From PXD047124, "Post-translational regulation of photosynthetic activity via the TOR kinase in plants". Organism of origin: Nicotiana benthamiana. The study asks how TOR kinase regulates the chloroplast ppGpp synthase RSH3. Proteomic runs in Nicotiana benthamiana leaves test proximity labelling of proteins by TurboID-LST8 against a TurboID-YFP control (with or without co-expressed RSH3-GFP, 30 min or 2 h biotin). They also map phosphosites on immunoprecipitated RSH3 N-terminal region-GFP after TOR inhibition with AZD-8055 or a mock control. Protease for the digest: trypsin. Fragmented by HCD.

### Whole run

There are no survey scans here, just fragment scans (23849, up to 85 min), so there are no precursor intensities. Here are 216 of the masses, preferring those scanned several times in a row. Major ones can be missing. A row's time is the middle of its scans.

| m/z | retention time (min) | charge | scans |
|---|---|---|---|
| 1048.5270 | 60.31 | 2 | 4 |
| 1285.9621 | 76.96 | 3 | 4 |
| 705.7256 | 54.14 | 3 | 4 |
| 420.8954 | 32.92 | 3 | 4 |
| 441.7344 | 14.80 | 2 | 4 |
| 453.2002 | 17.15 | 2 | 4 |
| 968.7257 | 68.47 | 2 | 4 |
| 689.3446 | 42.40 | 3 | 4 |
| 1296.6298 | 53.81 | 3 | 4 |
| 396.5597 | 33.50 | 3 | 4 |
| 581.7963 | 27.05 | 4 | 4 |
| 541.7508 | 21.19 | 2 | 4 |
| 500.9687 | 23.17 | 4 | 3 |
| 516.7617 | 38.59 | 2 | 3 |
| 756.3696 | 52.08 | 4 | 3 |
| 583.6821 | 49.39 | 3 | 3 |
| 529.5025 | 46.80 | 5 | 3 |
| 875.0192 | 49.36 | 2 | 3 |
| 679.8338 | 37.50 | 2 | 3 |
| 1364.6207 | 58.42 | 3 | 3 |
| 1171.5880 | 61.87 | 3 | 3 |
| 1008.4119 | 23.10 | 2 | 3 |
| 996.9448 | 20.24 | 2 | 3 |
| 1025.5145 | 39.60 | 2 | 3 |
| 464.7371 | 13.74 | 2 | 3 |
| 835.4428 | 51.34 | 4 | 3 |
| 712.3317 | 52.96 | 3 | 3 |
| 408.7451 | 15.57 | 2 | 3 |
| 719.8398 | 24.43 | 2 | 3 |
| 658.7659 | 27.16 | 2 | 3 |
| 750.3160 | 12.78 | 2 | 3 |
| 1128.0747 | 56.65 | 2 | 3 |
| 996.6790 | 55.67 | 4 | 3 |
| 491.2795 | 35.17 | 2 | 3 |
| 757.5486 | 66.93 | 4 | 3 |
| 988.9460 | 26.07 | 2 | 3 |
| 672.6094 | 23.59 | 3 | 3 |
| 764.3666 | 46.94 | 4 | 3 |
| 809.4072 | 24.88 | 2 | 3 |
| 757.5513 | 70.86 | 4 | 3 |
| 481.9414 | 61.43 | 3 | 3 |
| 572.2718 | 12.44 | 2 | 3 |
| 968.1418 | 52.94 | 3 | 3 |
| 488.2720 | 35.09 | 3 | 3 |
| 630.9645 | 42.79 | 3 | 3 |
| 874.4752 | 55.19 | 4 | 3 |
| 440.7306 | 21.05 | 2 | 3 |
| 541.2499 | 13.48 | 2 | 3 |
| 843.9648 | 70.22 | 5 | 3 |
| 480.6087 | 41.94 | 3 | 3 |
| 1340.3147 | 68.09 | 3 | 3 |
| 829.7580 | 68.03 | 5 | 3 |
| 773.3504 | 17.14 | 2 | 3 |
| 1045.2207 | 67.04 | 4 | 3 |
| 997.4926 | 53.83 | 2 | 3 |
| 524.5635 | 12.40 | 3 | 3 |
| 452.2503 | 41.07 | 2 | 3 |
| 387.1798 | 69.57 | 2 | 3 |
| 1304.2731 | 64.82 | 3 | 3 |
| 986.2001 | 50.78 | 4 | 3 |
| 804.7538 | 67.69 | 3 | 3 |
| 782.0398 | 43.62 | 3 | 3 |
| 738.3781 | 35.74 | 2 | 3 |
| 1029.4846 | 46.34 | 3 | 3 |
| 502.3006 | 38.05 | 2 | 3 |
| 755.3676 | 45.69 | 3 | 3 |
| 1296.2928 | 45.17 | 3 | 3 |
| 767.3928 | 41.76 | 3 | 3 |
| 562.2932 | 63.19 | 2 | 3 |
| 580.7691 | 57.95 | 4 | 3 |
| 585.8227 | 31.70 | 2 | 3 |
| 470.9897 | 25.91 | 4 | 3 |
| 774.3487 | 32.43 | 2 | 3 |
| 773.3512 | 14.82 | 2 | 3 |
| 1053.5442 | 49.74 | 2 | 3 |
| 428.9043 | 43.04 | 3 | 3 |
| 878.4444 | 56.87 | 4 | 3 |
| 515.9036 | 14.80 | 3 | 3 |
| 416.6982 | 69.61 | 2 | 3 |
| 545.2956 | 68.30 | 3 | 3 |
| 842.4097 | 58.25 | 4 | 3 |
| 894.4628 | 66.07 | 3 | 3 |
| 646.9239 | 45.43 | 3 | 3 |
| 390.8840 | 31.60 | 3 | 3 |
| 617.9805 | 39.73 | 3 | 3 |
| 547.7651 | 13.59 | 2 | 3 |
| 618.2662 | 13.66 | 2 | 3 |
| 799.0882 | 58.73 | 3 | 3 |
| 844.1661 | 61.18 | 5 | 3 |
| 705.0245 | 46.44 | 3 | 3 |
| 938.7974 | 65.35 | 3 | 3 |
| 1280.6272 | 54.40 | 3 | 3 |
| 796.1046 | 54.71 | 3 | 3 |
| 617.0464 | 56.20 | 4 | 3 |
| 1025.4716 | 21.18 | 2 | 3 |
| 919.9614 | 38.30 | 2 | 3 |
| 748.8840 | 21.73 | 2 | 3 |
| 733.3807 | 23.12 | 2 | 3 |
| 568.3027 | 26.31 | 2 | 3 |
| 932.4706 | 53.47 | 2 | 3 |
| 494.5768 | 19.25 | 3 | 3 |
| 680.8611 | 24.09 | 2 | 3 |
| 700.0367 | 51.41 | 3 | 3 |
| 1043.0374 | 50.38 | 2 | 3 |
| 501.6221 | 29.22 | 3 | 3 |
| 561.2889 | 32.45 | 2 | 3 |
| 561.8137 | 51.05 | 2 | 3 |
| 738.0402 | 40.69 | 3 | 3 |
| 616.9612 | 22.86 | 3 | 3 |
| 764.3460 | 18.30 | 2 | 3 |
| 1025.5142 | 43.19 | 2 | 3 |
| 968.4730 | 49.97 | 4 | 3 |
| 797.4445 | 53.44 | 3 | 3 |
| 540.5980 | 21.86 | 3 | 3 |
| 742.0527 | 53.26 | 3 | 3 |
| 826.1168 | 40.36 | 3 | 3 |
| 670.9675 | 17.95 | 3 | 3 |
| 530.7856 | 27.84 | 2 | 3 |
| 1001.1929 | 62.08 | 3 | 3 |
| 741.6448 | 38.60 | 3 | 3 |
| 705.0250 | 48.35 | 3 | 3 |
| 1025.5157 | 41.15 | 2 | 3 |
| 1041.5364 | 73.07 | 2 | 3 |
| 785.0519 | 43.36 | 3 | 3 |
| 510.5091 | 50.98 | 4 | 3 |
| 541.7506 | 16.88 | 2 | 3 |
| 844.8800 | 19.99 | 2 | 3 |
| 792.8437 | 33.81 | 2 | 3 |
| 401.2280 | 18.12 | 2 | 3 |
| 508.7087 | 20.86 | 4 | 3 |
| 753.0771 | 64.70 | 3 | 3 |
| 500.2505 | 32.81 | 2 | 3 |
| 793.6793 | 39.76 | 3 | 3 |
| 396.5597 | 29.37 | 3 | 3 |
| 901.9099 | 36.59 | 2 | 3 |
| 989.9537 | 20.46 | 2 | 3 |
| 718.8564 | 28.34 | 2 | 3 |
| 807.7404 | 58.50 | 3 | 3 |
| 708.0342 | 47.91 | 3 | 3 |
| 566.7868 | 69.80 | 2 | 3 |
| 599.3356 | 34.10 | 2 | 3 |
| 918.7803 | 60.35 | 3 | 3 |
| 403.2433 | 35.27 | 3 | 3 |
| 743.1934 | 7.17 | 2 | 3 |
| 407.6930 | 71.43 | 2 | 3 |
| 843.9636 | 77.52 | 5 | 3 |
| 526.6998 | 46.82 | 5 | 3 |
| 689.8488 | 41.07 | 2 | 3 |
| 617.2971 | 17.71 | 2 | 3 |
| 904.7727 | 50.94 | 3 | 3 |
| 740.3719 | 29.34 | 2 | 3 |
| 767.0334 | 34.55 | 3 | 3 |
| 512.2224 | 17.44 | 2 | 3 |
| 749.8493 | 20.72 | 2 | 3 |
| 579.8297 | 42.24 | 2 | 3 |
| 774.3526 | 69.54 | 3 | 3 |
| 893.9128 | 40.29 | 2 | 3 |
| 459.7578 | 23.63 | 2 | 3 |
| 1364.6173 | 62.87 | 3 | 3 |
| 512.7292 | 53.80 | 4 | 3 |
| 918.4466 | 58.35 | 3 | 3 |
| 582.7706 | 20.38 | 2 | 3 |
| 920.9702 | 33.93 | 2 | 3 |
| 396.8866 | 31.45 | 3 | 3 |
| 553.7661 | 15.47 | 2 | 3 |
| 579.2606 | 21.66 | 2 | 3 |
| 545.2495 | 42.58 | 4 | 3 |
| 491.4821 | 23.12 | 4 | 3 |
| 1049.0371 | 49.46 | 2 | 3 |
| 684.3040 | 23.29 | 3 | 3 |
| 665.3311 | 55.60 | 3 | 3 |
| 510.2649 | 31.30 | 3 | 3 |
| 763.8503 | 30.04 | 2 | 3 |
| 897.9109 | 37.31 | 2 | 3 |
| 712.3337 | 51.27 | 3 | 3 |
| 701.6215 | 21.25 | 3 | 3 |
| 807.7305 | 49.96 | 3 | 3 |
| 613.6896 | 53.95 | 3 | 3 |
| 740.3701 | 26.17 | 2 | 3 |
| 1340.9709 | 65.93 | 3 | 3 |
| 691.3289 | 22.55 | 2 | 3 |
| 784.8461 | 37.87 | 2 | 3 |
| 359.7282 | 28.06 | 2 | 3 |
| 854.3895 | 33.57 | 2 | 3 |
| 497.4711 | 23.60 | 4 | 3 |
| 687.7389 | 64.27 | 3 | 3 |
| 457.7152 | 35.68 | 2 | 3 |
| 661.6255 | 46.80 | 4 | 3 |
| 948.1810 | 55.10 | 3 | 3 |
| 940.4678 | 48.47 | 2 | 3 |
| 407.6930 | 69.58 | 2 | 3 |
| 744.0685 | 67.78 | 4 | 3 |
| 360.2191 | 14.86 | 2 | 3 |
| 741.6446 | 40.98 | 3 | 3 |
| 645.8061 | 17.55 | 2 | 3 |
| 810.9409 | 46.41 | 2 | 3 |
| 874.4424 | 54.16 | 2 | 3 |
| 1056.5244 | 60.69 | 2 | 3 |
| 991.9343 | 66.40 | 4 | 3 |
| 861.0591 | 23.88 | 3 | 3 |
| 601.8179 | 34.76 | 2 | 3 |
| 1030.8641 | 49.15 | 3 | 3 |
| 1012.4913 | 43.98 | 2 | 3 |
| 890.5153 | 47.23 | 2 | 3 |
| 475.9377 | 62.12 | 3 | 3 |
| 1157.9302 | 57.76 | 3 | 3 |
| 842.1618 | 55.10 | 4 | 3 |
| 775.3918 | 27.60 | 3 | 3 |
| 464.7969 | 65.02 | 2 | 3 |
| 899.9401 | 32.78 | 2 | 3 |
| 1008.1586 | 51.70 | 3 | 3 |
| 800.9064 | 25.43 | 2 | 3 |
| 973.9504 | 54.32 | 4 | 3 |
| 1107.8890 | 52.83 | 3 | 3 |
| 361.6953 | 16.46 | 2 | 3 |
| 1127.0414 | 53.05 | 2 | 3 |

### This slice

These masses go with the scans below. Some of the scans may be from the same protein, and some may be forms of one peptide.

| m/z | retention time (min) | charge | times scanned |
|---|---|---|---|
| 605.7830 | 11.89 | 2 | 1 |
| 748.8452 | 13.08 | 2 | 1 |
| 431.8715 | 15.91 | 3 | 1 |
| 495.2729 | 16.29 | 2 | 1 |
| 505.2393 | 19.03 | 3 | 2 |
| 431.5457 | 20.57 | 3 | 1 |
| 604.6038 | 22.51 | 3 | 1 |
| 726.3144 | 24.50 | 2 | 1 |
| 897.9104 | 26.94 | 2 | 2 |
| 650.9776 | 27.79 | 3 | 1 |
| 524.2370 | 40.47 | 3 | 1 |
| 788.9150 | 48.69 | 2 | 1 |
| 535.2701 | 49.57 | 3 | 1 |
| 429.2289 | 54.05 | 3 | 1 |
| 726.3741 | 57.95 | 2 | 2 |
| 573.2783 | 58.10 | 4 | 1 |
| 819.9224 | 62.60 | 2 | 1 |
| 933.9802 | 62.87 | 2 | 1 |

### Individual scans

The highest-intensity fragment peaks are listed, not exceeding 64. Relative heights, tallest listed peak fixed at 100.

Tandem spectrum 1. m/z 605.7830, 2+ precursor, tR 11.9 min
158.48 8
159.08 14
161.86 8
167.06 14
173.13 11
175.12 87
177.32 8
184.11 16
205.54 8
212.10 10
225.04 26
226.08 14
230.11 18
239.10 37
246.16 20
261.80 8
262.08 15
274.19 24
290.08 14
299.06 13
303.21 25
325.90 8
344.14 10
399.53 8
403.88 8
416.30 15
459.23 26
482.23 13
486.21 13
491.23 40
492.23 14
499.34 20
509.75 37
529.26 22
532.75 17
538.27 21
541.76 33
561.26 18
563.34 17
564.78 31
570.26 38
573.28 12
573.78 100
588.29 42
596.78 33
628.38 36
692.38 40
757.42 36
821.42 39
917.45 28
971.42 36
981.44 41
Hits:
* AGTC[+57.0215]EEM[+15.9949]IKR (very strong)
From: Ribulose bisphosphate carboxylase large chain (rbcL, Q3C1J4, Nicotiana sylvestris)
Ions assigned:
parent-CH4SO²⁺	573.78
y1	175.12
y7	981.44
y7²⁺	491.23
y5	692.38
y6	821.42
y9²⁺	570.26
y8-CH4SO²⁺	509.75
y5-CH4SO	628.38
y6-CH4SO	757.42
y8²⁺	541.76
parent-H2O²⁺	596.78
y7-CH4SO	917.45
y7-CH4SO²⁺	459.23
y2	303.21
y9-CH4SO²⁺	538.27
y4-CH4SO	499.34
b3	230.11
y9-H2O²⁺	561.26
y4	563.34
y8-H2O²⁺	532.75
y3	416.30
y7-H2O²⁺	482.23
b3-H2O	212.10

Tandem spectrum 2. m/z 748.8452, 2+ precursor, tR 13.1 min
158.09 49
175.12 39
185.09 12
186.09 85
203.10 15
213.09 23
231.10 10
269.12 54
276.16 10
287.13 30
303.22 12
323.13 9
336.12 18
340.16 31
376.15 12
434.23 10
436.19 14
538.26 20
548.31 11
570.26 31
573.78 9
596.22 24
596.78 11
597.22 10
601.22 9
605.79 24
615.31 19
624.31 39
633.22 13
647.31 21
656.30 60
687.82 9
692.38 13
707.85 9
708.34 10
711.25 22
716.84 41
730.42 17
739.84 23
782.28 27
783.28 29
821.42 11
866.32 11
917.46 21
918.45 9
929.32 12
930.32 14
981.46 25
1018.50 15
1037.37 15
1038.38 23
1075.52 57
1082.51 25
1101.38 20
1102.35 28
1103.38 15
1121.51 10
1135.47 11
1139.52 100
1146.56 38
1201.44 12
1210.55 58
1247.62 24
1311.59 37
Relative to scan 1, the neutral mass is about 286.12 Da heavier. The peaks in common include scan 1's y1, y2, y5, y6, y7 and y9²⁺.
Hits:
* NATAGTC[+57.0215]EEM[+15.9949]IKR (very strong)
From: Ribulose bisphosphate carboxylase large chain (rbcL, Q3C1J4, Nicotiana sylvestris)
Ions assigned:
y9	1139.52
b2	186.09
y11²⁺	656.30
y10	1210.55
y9-CH4SO	1075.52
b3-H2O	269.12
a2	158.09
parent-CH4SO²⁺	716.84
y1	175.12
y11-CH4SO²⁺	624.31
y10-CH4SO	1146.56
y11	1311.59
y9²⁺	570.26
b4-H2O	340.16
b3	287.13
y7	981.46
y8	1082.51
y10²⁺	605.79
parent-H2O²⁺	739.84
y11-H2O²⁺	647.31
y9-CH4SO²⁺	538.26
y8-CH4SO	1018.50
y5	692.38
y2	303.22
y10-H2O²⁺	596.78
y6	821.42
y9-H2O	1121.51
y10-CH4SO²⁺	573.78

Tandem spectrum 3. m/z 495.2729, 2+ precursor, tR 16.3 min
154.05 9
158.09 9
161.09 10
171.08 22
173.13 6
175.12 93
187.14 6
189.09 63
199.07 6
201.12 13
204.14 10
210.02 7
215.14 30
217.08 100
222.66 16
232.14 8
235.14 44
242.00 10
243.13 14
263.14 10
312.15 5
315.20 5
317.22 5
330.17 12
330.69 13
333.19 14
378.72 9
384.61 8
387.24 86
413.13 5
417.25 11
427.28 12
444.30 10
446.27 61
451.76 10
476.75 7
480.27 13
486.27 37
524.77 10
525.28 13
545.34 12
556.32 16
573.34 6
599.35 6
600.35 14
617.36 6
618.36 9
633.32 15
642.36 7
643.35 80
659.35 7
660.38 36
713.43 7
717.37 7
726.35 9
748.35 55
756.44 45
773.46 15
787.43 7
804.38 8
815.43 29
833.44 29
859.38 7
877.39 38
Hits:
* SEISELRR (strong)
From: Keratin, type I cytoskeletal 14 (KRT14, P02533, Homo sapiens) (or a close relative), a common contaminant
Ions assigned:
b2	217.08
y1	175.12
y6²⁺	387.24
y5-NH3	643.35
a2	189.09
y6-NH3	756.44
parent-H2O²⁺	486.27
y5	660.38
int(EI-CO)	215.14
b7	815.43
y4-NH3	556.32
y6	773.46
int(EI)	243.13
int(IS)	201.12
y5²⁺	330.69
b3	330.17
y3-NH3	427.28
y3	444.30
y7²⁺	451.76
y1-NH3	158.09
y6-NH3²⁺	378.72
a7	787.43
y5-H2O	642.36
b2-H2O	199.07
y4	573.34
int(IS-CO)	173.13
b3-H2O	312.15

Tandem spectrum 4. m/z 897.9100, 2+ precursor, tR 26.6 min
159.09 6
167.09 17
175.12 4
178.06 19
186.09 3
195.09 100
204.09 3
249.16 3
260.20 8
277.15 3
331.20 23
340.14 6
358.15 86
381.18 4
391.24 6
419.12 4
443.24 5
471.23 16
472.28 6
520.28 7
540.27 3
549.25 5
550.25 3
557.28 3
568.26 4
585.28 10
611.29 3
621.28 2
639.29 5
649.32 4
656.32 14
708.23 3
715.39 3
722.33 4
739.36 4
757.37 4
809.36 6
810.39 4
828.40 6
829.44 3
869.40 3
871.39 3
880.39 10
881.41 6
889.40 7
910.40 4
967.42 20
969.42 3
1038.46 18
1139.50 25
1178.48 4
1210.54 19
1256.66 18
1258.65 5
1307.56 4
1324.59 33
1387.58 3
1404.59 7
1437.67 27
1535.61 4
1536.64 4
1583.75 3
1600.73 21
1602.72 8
Hits:
* GHYLNATAGTC[+57.0215]EEMIK (very strong)
From: Ribulose bisphosphate carboxylase large chain (rbcL, Q3C1J4, Nicotiana sylvestris)
Ions assigned:
b2	195.09
b3	358.15
y12	1324.59
y13	1437.67
y10	1139.50
y14	1600.73
y8	967.42
y11	1210.54
y9	1038.46
a2	167.09
b4	471.23
b6	656.32
b5	585.28
y2	260.20
parent-NH3²⁺	889.40
y4	520.28
b13	1404.59
y6	809.36
b8	828.40
b3-H2O	340.14
y3	391.24
a4	443.24
b6-NH3	639.29
b8-H2O	810.39
b5-NH3	568.26
b7	757.37
b14	1535.61
y7	910.40
b7-H2O	739.36
int(C[+57.0215]EE)	419.12
y5	649.32
y12-NH3	1307.56
a5	557.28
y15²⁺	869.40
int(NA)	186.09
int(YL)	277.15
int(YL-CO)	249.16

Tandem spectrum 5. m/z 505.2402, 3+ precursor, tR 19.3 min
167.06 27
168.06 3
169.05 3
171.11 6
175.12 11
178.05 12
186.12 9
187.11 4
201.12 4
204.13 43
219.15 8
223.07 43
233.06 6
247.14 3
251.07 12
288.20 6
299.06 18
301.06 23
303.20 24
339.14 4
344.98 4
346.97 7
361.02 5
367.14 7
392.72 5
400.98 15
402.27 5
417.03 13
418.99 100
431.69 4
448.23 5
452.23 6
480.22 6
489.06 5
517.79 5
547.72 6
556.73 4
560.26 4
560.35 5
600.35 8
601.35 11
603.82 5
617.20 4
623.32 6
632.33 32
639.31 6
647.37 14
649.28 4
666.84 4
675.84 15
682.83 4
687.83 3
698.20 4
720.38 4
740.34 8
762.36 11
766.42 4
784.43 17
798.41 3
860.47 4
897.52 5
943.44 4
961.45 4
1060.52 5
Hits:
* M[+31.9898]SGGDHIHSGTVVGK (strong)
From: Ribulose bisphosphate carboxylase large chain (rbcL, Q3C1J4, Nicotiana sylvestris)
Ions assigned:
a2	223.07
y2	204.13
y13²⁺	632.33
y3	303.20
y8	784.43
y14²⁺	675.84
y7	647.37
b2	251.07
y2-H2O	186.12
int(GGDH)	367.14
b2-H2O	233.06
y13-H2O²⁺	623.32
b11-H2O²⁺	547.72
y8²⁺	392.72
y12²⁺	603.82
y9	897.52
y10²⁺	517.79
y4	402.27
b11²⁺	556.73
y2-NH3	187.11
b6	617.20
y8-H2O	766.42
y14-H2O²⁺	666.84

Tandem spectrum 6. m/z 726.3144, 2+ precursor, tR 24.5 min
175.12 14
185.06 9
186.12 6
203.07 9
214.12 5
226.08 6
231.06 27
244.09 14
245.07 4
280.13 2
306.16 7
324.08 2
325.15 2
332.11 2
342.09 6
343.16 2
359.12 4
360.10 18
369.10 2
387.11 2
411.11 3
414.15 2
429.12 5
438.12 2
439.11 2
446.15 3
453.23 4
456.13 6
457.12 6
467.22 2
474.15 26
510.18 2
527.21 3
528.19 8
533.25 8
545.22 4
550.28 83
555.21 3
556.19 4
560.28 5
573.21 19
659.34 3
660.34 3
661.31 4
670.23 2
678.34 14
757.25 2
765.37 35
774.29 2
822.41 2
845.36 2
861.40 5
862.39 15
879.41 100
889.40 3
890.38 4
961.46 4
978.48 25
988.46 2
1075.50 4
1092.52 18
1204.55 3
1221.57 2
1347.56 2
Hits:
* DDENVNSQPFMR (very strong)
From: Ribulose bisphosphate carboxylase large chain (rbcL, Q3C1J4, Nicotiana sylvestris)
Ions assigned:
y7	879.41
y4	550.28
y6	765.37
b2	231.06
b4	474.15
y8	978.48
b5	573.21
b3	360.10
y9	1092.52
y7-NH3	862.39
y5	678.34
int(EN)	244.09
y1	175.12
a2	203.07
y4-NH3	533.25
y2	306.16
int(NV-CO)	186.12
int(EN-H2O)	226.08
b4-NH3	457.12
b3-H2O	342.09
b4-H2O	456.13
y7-H2O	861.40
int(NV)	214.12
y9-NH3	1075.50
a5	545.22
b5-NH3	556.19
int(DE)	245.07
y8-NH3	961.46
y3	453.23
y5-NH3	661.31
int(DEN)	359.12
y10-NH3	1204.55
b5-H2O	555.21
a4	446.15
y10	1221.57
b6-NH3	670.23
b7	774.29
int(ENV-H2O)	325.15
b7-NH3	757.25
a3	332.11
int(ENV)	343.16

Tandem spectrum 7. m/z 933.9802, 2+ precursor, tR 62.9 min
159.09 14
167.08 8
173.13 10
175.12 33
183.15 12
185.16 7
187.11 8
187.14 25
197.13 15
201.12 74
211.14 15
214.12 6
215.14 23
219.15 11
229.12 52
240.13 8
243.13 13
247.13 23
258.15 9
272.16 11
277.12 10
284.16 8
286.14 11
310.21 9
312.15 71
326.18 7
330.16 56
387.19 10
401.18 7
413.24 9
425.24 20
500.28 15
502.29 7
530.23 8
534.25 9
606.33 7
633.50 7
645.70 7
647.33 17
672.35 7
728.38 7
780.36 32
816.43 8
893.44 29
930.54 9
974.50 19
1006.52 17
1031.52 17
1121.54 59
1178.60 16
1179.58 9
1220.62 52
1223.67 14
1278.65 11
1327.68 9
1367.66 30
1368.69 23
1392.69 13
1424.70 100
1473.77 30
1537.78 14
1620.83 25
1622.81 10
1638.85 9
Hits:
* DITLGFVDLLRDDFVE (very strong)
From: Ribulose bisphosphate carboxylase large chain (rbcL, Q3C1J4, Nicotiana sylvestris)
Ions assigned:
y12	1424.70
a2	201.12
b3-H2O	312.15
y9	1121.54
b3	330.16
b2	229.12
y10	1220.62
y6	780.36
b13	1473.77
y11	1367.66
y7	893.44
int(IT-CO)	187.14
b14	1620.83
y2	247.13
int(IT)	215.14
b4-H2O	425.24
b9	974.50
y8	1006.52
b6	647.33
int(IT-H2O)	197.13
b5	500.28
y13	1537.78
int(TLG)	272.16
y14	1638.85
b13-H2O²⁺	728.38

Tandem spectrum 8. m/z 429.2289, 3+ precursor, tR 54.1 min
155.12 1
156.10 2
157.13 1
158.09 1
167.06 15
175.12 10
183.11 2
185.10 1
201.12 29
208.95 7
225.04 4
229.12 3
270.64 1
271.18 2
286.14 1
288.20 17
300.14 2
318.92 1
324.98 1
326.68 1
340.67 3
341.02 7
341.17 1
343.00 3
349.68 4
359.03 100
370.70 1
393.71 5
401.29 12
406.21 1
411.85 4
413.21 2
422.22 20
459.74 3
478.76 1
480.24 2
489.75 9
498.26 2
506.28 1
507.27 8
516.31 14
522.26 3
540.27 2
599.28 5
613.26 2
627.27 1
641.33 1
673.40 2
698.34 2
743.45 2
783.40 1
Hits:
* DITLGFVDLLR + an aluminium ion in place of three protons (+23.958 Da) (site open) (strong)
From: Ribulose bisphosphate carboxylase large chain (rbcL, Q3C1J4, Nicotiana sylvestris)
Ions assigned:
a2	201.12
y7²⁺	422.22
y2	288.20
y3	401.29
y1	175.12
y6²⁺	393.71
b2	229.12
y4-H2O	522.26
y4	540.27
y2-NH3	271.18
y7-H2O²⁺	413.21
y1-NH3	158.09
y4²⁺	270.64
y8²⁺	478.76

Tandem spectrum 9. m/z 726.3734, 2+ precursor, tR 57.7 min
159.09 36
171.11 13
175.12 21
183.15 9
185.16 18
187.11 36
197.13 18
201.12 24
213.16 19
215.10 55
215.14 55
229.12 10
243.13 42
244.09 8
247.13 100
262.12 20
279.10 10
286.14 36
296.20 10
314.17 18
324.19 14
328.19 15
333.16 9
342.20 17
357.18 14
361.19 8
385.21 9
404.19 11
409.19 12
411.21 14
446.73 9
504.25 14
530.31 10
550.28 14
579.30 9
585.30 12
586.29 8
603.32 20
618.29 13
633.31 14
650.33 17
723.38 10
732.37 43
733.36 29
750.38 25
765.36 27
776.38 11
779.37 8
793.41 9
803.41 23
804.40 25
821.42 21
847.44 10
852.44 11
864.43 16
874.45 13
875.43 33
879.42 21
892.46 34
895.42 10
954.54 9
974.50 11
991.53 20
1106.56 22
Hits:
* EIVFNFAAVDVLD (very strong)
From: Ribulose bisphosphate carboxylase large chain (rbcL, Q3C1J4, Nicotiana sylvestris)
Ions assigned:
y2	247.13
int(VD)	215.10
a2	215.14
b6-H2O	732.37
b2	243.13
int(VD-CO)	187.11
int(AVD)	286.14
b8	892.46
b8-NH3	875.43
b6-NH3	733.36
b7-NH3	804.40
b6	750.38
b7-H2O	803.41
b10	1106.56
b7	821.42
b5	603.32
b9	991.53
int(FN)	262.12
int(IV)	213.16
int(VDV)	314.17
int(IV-CO)	185.16
b3	342.20
y3-H2O	328.19
int(AAVD)	357.18
b3-H2O	324.19
b8-H2O	874.45
int(AV)	171.11
b5-H2O	585.30
int(FNF)	409.19
int(NFAA)	404.19
b9-NH3	974.50
y2-H2O	229.12
int(AVDV)	385.21
int(NFA)	333.16
int(VFN)	361.19
b5-NH3	586.29

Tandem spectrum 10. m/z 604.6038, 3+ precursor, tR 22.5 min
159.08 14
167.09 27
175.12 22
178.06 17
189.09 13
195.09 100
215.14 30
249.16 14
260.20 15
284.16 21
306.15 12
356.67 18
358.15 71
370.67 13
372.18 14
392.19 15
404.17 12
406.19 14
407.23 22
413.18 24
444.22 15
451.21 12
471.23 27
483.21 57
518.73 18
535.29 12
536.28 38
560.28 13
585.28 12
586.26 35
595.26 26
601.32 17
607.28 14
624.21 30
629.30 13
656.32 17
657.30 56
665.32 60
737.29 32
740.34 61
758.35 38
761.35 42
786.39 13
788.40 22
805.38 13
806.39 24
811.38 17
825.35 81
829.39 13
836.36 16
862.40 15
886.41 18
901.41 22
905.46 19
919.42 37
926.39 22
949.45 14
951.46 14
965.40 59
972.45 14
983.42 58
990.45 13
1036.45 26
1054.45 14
Compared with scan 4, the neutral mass is about 16.98 Da heavier. The peaks in common include scan 4's b2, b3, b4 and y2.
Hits:
* GHYLN[+0.9840]ATAGTC[+57.0215]EEM[+15.9949]IK (strong)
From: Ribulose bisphosphate carboxylase large chain (rbcL, Q3C1J4, Nicotiana sylvestris)
Ions assigned:
b2	195.09
y6	825.35
b3	358.15
b7-H2O	740.34
y5	665.32
y8-H2O	965.40
y8	983.42
y8-H2O²⁺	483.21
b6	657.30
y6-CH4SO	761.35
y4	536.28
b7	758.35
y8-CH4SO	919.42
b5	586.26
a2	167.09
b4	471.23
y9-H2O	1036.45
y6²⁺	413.18
y7	926.39
y3	407.23
b9	886.41
y9-H2O²⁺	518.73
b8-H2O	811.38
y5-CH4SO	601.32
y2	260.20
y7-CH4SO	862.40
int(GT)	159.08
y9	1054.45
b8-H2O²⁺	406.19
b8	829.39
b7-H2O²⁺	370.67
y9-CH4SO	990.45
a6	629.30
y6-H2O²⁺	404.17

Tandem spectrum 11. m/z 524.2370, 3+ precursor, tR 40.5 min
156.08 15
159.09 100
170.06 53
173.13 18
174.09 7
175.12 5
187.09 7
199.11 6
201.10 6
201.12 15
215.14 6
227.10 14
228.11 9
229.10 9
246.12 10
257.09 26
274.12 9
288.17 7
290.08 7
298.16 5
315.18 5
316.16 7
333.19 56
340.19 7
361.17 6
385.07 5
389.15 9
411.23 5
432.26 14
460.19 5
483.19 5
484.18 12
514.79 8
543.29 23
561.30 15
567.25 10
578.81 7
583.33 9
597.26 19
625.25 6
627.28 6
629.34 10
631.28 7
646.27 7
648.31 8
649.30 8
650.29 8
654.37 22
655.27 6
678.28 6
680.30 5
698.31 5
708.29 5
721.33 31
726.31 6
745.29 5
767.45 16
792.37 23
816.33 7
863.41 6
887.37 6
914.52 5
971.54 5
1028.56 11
Hits: no peptide assigned

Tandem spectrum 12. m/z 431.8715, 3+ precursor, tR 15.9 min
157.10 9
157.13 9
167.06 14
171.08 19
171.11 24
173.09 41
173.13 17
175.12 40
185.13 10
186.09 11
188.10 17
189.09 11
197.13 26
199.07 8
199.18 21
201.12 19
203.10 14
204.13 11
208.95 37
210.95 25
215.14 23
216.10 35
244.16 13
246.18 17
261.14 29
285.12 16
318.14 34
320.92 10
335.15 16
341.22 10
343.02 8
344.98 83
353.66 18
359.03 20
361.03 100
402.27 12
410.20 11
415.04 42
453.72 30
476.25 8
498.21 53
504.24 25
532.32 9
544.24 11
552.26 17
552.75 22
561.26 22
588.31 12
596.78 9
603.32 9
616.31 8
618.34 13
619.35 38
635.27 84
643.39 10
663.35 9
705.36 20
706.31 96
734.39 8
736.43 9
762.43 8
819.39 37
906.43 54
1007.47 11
Hits:
* TANTSLAHYC[+57.0215]R (very strong)
From: Ribulose bisphosphate carboxylase large chain (rbcL, Q3C1J4, Nicotiana sylvestris)
Ions assigned:
y5	706.31
y4	635.27
y7	906.43
y3	498.21
b2	173.09
y1	175.12
y6	819.39
int(NT)	216.10
y4²⁺	318.14
y7²⁺	453.72
y8²⁺	504.24
y9²⁺	561.26
y9-NH3²⁺	552.75
int(SL)	201.12
int(TS-H2O)	171.08
y5²⁺	353.66
int(SL-CO)	173.13
y9-H2O²⁺	552.26
int(NT-CO)	188.10
y2	335.15
y8	1007.47
int(TS)	189.09
y6²⁺	410.20
int(AN)	186.09
int(LA)	185.13
y10²⁺	596.78
int(LA-CO)	157.13

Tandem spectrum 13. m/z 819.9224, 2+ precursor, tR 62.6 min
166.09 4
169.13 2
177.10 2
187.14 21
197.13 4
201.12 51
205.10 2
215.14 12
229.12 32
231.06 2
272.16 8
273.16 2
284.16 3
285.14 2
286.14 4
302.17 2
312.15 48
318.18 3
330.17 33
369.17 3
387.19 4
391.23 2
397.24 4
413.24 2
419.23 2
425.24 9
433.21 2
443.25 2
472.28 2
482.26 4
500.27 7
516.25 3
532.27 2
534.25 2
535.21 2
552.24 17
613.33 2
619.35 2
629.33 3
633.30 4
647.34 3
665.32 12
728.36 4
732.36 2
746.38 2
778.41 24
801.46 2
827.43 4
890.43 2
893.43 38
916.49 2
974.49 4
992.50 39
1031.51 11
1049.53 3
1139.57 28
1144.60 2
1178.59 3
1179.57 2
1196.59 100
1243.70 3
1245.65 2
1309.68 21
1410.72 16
Against scan 7, this peptide measures about 228.12 Da lighter. Shared peaks include scan 7's b2, b3, b5 and b6. Shifted by that mass: that scan's y6 to 552.24 (y4 here), y7 to 665.32 (y5 here), y8 to 778.41 (y6 here), y9 to 893.43 (y7 here), y10 to 992.50 (y8 here).
Hits:
* DITLGFVDLLRDDF (very strong)
From: Ribulose bisphosphate carboxylase large chain (rbcL, Q3C1J4, Nicotiana sylvestris)
Ions assigned:
y10	1196.59
a2	201.12
b3-H2O	312.15
y8	992.50
y7	893.43
b3	330.17
b2	229.12
y9	1139.57
y6	778.41
y11	1309.68
int(IT-CO)	187.14
y4	552.24
y12	1410.72
int(IT)	215.14
y5	665.32
b4-H2O	425.24
int(TLG)	272.16
b5	500.27
b5-H2O	482.26
y8-H2O	974.49
y1	166.09
int(IT-H2O)	197.13
b6-H2O	629.33
b11	1243.70
int(LGF)	318.18
b6	647.34
y10-H2O	1178.59
a3	302.17
a5	472.28
b4	443.25
int(TLGF)	419.23
y10-NH3	1179.57
int(GF)	205.10
int(DD)	231.06
int(GF-CO)	177.10
a6	619.35

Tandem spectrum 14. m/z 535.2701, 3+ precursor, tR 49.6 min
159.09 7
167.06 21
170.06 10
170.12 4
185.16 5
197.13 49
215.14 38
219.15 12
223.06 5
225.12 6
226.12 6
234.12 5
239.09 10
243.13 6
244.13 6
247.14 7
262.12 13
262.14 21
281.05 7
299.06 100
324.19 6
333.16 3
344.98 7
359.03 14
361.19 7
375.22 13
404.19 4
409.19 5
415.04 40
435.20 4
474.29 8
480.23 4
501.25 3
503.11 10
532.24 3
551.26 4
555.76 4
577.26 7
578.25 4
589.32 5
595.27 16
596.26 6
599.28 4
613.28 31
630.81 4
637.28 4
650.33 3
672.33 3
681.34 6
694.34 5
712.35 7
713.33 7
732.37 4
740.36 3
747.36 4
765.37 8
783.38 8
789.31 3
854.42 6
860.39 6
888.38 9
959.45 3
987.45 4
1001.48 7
Hits:
* EIVFNFAAVDVLDK plus an aluminium ion in place of three protons (+23.958 Da), site not determined (strong)
From: Ribulose bisphosphate carboxylase large chain (rbcL, Q3C1J4, Nicotiana sylvestris)
Ions assigned:
a2	215.14
y5	613.28
y2	262.14
y5-H2O	595.27
y3	375.22
y7	783.38
y4	474.29
y7-H2O	765.37
y6	712.35
y9	1001.48
int(VFN)	361.19
b2	243.13
y8	854.42
b2-H2O	225.12
y12²⁺	681.34
b3-H2O	324.19
y2-H2O	244.13
y6-H2O	694.34
int(FNF)	409.19
b6-H2O	732.37
int(NFAA)	404.19
y12-H2O²⁺	672.33
y9²⁺	501.25
int(NFA)	333.16

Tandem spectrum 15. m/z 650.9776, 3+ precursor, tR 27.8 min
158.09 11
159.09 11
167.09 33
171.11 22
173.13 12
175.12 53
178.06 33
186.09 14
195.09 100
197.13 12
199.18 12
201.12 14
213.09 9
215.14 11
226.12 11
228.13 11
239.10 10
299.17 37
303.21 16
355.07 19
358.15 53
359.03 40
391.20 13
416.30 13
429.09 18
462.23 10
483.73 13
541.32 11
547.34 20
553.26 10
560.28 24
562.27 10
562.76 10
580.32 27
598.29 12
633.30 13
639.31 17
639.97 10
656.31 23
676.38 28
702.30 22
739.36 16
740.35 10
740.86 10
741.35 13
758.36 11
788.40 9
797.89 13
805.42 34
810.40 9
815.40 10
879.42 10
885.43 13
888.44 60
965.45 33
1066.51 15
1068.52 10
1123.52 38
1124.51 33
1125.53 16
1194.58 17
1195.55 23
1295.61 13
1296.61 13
Compared with scan 4, this peptide measures about 156.11 Da heavier. Shared peaks include scan 4's b2, b3 and b6. Shifted by that mass: that scan's y2 to 416.30 (y3 here), y3 to 547.34 (y4 here), y4 to 676.38 (y5 here), y5 to 805.42 (y6 here), y6 to 965.45 (y7 here).
Hits:
* GHYLNATAGTC[+57.0215]EEMIKR (very strong)
From: Ribulose bisphosphate carboxylase large chain (rbcL, Q3C1J4, Nicotiana sylvestris)
Ions assigned:
b2	195.09
y1	175.12
b3	358.15
y9	1123.52
int(LNA)	299.17
y6	805.42
a2	167.09
y7	965.45
y5	676.38
b6	656.31
y4	547.34
y11-H2O²⁺	639.31
y10	1194.58
y2	303.21
b7-H2O	739.36
y8	1066.51
int(NA)	186.09
b9	885.43
y3	416.30
y11+i	1296.61
int(YLN)	391.20
y11	1295.61
int(LN)	228.13
y1-NH3	158.09
y9²⁺	562.27
y9-H2O²⁺	553.26
b7-NH3	740.35
y13²⁺	740.86
b8-H2O	810.40
y6-NH3	788.40

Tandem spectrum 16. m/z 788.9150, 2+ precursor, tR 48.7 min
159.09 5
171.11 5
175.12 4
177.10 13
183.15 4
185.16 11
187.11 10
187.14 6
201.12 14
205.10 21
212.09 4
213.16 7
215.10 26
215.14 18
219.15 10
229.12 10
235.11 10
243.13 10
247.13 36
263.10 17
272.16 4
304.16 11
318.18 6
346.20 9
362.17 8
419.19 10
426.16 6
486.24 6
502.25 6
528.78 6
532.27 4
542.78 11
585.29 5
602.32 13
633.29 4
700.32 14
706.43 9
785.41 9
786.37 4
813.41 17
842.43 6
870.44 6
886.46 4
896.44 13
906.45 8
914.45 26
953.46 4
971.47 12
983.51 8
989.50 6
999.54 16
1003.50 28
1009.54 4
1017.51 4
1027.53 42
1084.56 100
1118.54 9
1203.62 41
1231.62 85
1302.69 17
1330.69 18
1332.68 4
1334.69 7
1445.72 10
Hits:
* LEGERDITLGFVDL (very strong)
From: Ribulose bisphosphate carboxylase large chain (rbcL, Q3C1J4, Nicotiana sylvestris)
Ions assigned:
b10	1084.56
b11	1231.62
b9	1027.53
a11	1203.62
y2	247.13
int(VD)	215.10
b8	914.45
int(GF)	205.10
a2	215.14
b12	1330.69
a12	1302.69
b7	813.41
a9	999.54
b6	700.32
int(GF-CO)	177.10
b8-H2O	896.44
b10²⁺	542.78
int(GFV)	304.16
int(VD-CO)	187.11
b13	1445.72
b2	243.13
y2-H2O	229.12
y3	346.20
a7	785.41
int(FVD)	362.17
y12	1334.69
int(LGF)	318.18
b5	585.29
int(LG)	171.11
y5-H2O	532.27
a3	272.16

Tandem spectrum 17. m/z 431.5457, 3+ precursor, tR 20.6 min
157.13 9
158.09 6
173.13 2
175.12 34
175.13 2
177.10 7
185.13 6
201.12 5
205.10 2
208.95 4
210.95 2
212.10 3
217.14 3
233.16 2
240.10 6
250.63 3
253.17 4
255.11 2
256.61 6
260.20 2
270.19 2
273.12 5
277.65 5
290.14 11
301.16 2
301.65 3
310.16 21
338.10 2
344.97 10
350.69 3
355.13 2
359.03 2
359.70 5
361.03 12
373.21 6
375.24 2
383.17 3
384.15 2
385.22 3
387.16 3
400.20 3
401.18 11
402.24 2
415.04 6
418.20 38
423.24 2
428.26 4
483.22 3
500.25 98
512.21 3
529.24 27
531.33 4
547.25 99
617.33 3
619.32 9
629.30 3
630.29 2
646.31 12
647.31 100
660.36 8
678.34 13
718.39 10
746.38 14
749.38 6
Hits:
* LRDDFVEQDR (very strong)
From: Ribulose bisphosphate carboxylase large chain (rbcL, Q3C1J4, Nicotiana sylvestris)
Ions assigned:
b5	647.31
y4	547.25
b4	500.25
y3	418.20
y1	175.12
y4-H2O	529.24
b6	746.38
y5	646.31
y2	290.14
y3-NH3	401.18
a6	718.39
a5	619.32
y1-NH3	158.09
y2-NH3	273.12
b2-NH3	253.17
b3	385.22
y3-H2O	400.20
b4²⁺	250.63
int(RDD)	387.16
b4-NH3	483.22
b5-H2O	629.30
b2	270.19

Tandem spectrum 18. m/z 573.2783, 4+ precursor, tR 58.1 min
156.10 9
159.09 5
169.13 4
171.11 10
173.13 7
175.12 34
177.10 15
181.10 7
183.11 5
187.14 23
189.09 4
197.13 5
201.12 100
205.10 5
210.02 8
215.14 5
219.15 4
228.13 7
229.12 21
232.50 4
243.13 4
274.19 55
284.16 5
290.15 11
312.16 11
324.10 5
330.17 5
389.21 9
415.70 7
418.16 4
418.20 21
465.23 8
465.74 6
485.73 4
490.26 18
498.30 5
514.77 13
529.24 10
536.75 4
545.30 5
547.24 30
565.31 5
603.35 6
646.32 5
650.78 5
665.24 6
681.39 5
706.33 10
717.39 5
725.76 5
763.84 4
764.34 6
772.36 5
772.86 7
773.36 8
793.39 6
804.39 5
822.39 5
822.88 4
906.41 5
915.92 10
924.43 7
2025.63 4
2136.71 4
Compared with scan 8, the neutral mass is about 1004.42 Da heavier. Recurring here: scan 8's b2 and y1. Shifted by that mass, divided by the ion's charge: scan 8's y4²⁺ to 772.86 (y12²⁺ here), y7²⁺ to 924.43 (y15²⁺ here).
Hits:
* DITLGFVDLLRDDFVEQDR + an aluminium ion in place of three protons (+23.958 Da) (site open) (strong)
From: Ribulose bisphosphate carboxylase large chain (rbcL, Q3C1J4, Nicotiana sylvestris)
Ions assigned:
a2	201.12
y1	175.12
y4	547.24
int(IT-CO)	187.14
b2	229.12
y3	418.20
int(GF-CO)	177.10
b3-H2O	312.16
y2	290.15
y4-H2O	529.24
y15-NH3²⁺	915.92
int(LG)	171.11
y12²⁺+i	773.36
int(VD[+23.9581]LL)	465.23
y12²⁺	772.86
y15²⁺	924.43
y12-NH3²⁺	764.34
y6	793.39
y5	646.32
int(IT)	215.14
int(GF)	205.10
b3	330.17
y13²⁺	822.39
int(LLRD)	498.30
int(IT-H2O)	197.13
y12-H2O²⁺	763.84
b14²⁺	822.88

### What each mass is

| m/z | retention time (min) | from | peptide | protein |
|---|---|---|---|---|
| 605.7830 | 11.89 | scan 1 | AGTC[+57.0215]EEM[+15.9949]IKR | rbcL |
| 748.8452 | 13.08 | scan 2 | NATAGTC[+57.0215]EEM[+15.9949]IKR | rbcL |
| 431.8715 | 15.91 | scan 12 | TANTSLAHYC[+57.0215]R | rbcL |
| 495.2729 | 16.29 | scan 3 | SEISELRR | KRT14 of Homo sapiens (or a close relative), a contaminant |
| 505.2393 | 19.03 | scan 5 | M[+31.9898]SGGDHIHSGTVVGK | rbcL |
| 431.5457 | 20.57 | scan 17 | LRDDFVEQDR | rbcL |
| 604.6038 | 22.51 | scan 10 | GHYLN[+0.9840]ATAGTC[+57.0215]EEM[+15.9949]IK | rbcL |
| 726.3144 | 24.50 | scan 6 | DDENVNSQPFMR | rbcL |
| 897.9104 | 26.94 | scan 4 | GHYLNATAGTC[+57.0215]EEMIK | rbcL |
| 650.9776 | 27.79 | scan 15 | GHYLNATAGTC[+57.0215]EEMIKR | rbcL |
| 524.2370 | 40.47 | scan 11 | unlabelled | - |
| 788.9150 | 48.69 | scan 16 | LEGERDITLGFVDL | rbcL |
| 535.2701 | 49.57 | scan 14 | EIVFNFAAVDVLDK with an aluminium ion in place of three protons (+23.958 Da); the site is not settled | rbcL |
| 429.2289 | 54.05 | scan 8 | DITLGFVDLLR and an aluminium ion in place of three protons (+23.958 Da), position not fixed by the fragments | rbcL |
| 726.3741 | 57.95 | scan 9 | EIVFNFAAVDVLD | rbcL |
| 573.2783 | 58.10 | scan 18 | DITLGFVDLLRDDFVEQDR + an aluminium ion in place of three protons (+23.958 Da) (site open) | rbcL |
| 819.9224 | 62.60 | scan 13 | DITLGFVDLLRDDF | rbcL |
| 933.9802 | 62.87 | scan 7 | DITLGFVDLLRDDFVE | rbcL |

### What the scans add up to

- Scans 1, 2, 4, 5, 6, 7, 8, 9, 10, 12, 13, 14, 15, 16, 17 and 18: 15 peptides of Ribulose bisphosphate carboxylase large chain (rbcL, Q3C1J4, Nicotiana sylvestris). These scans cover residues 202-213, 237-253, 275-285, 320-358 and 464-477 of its 477 residues.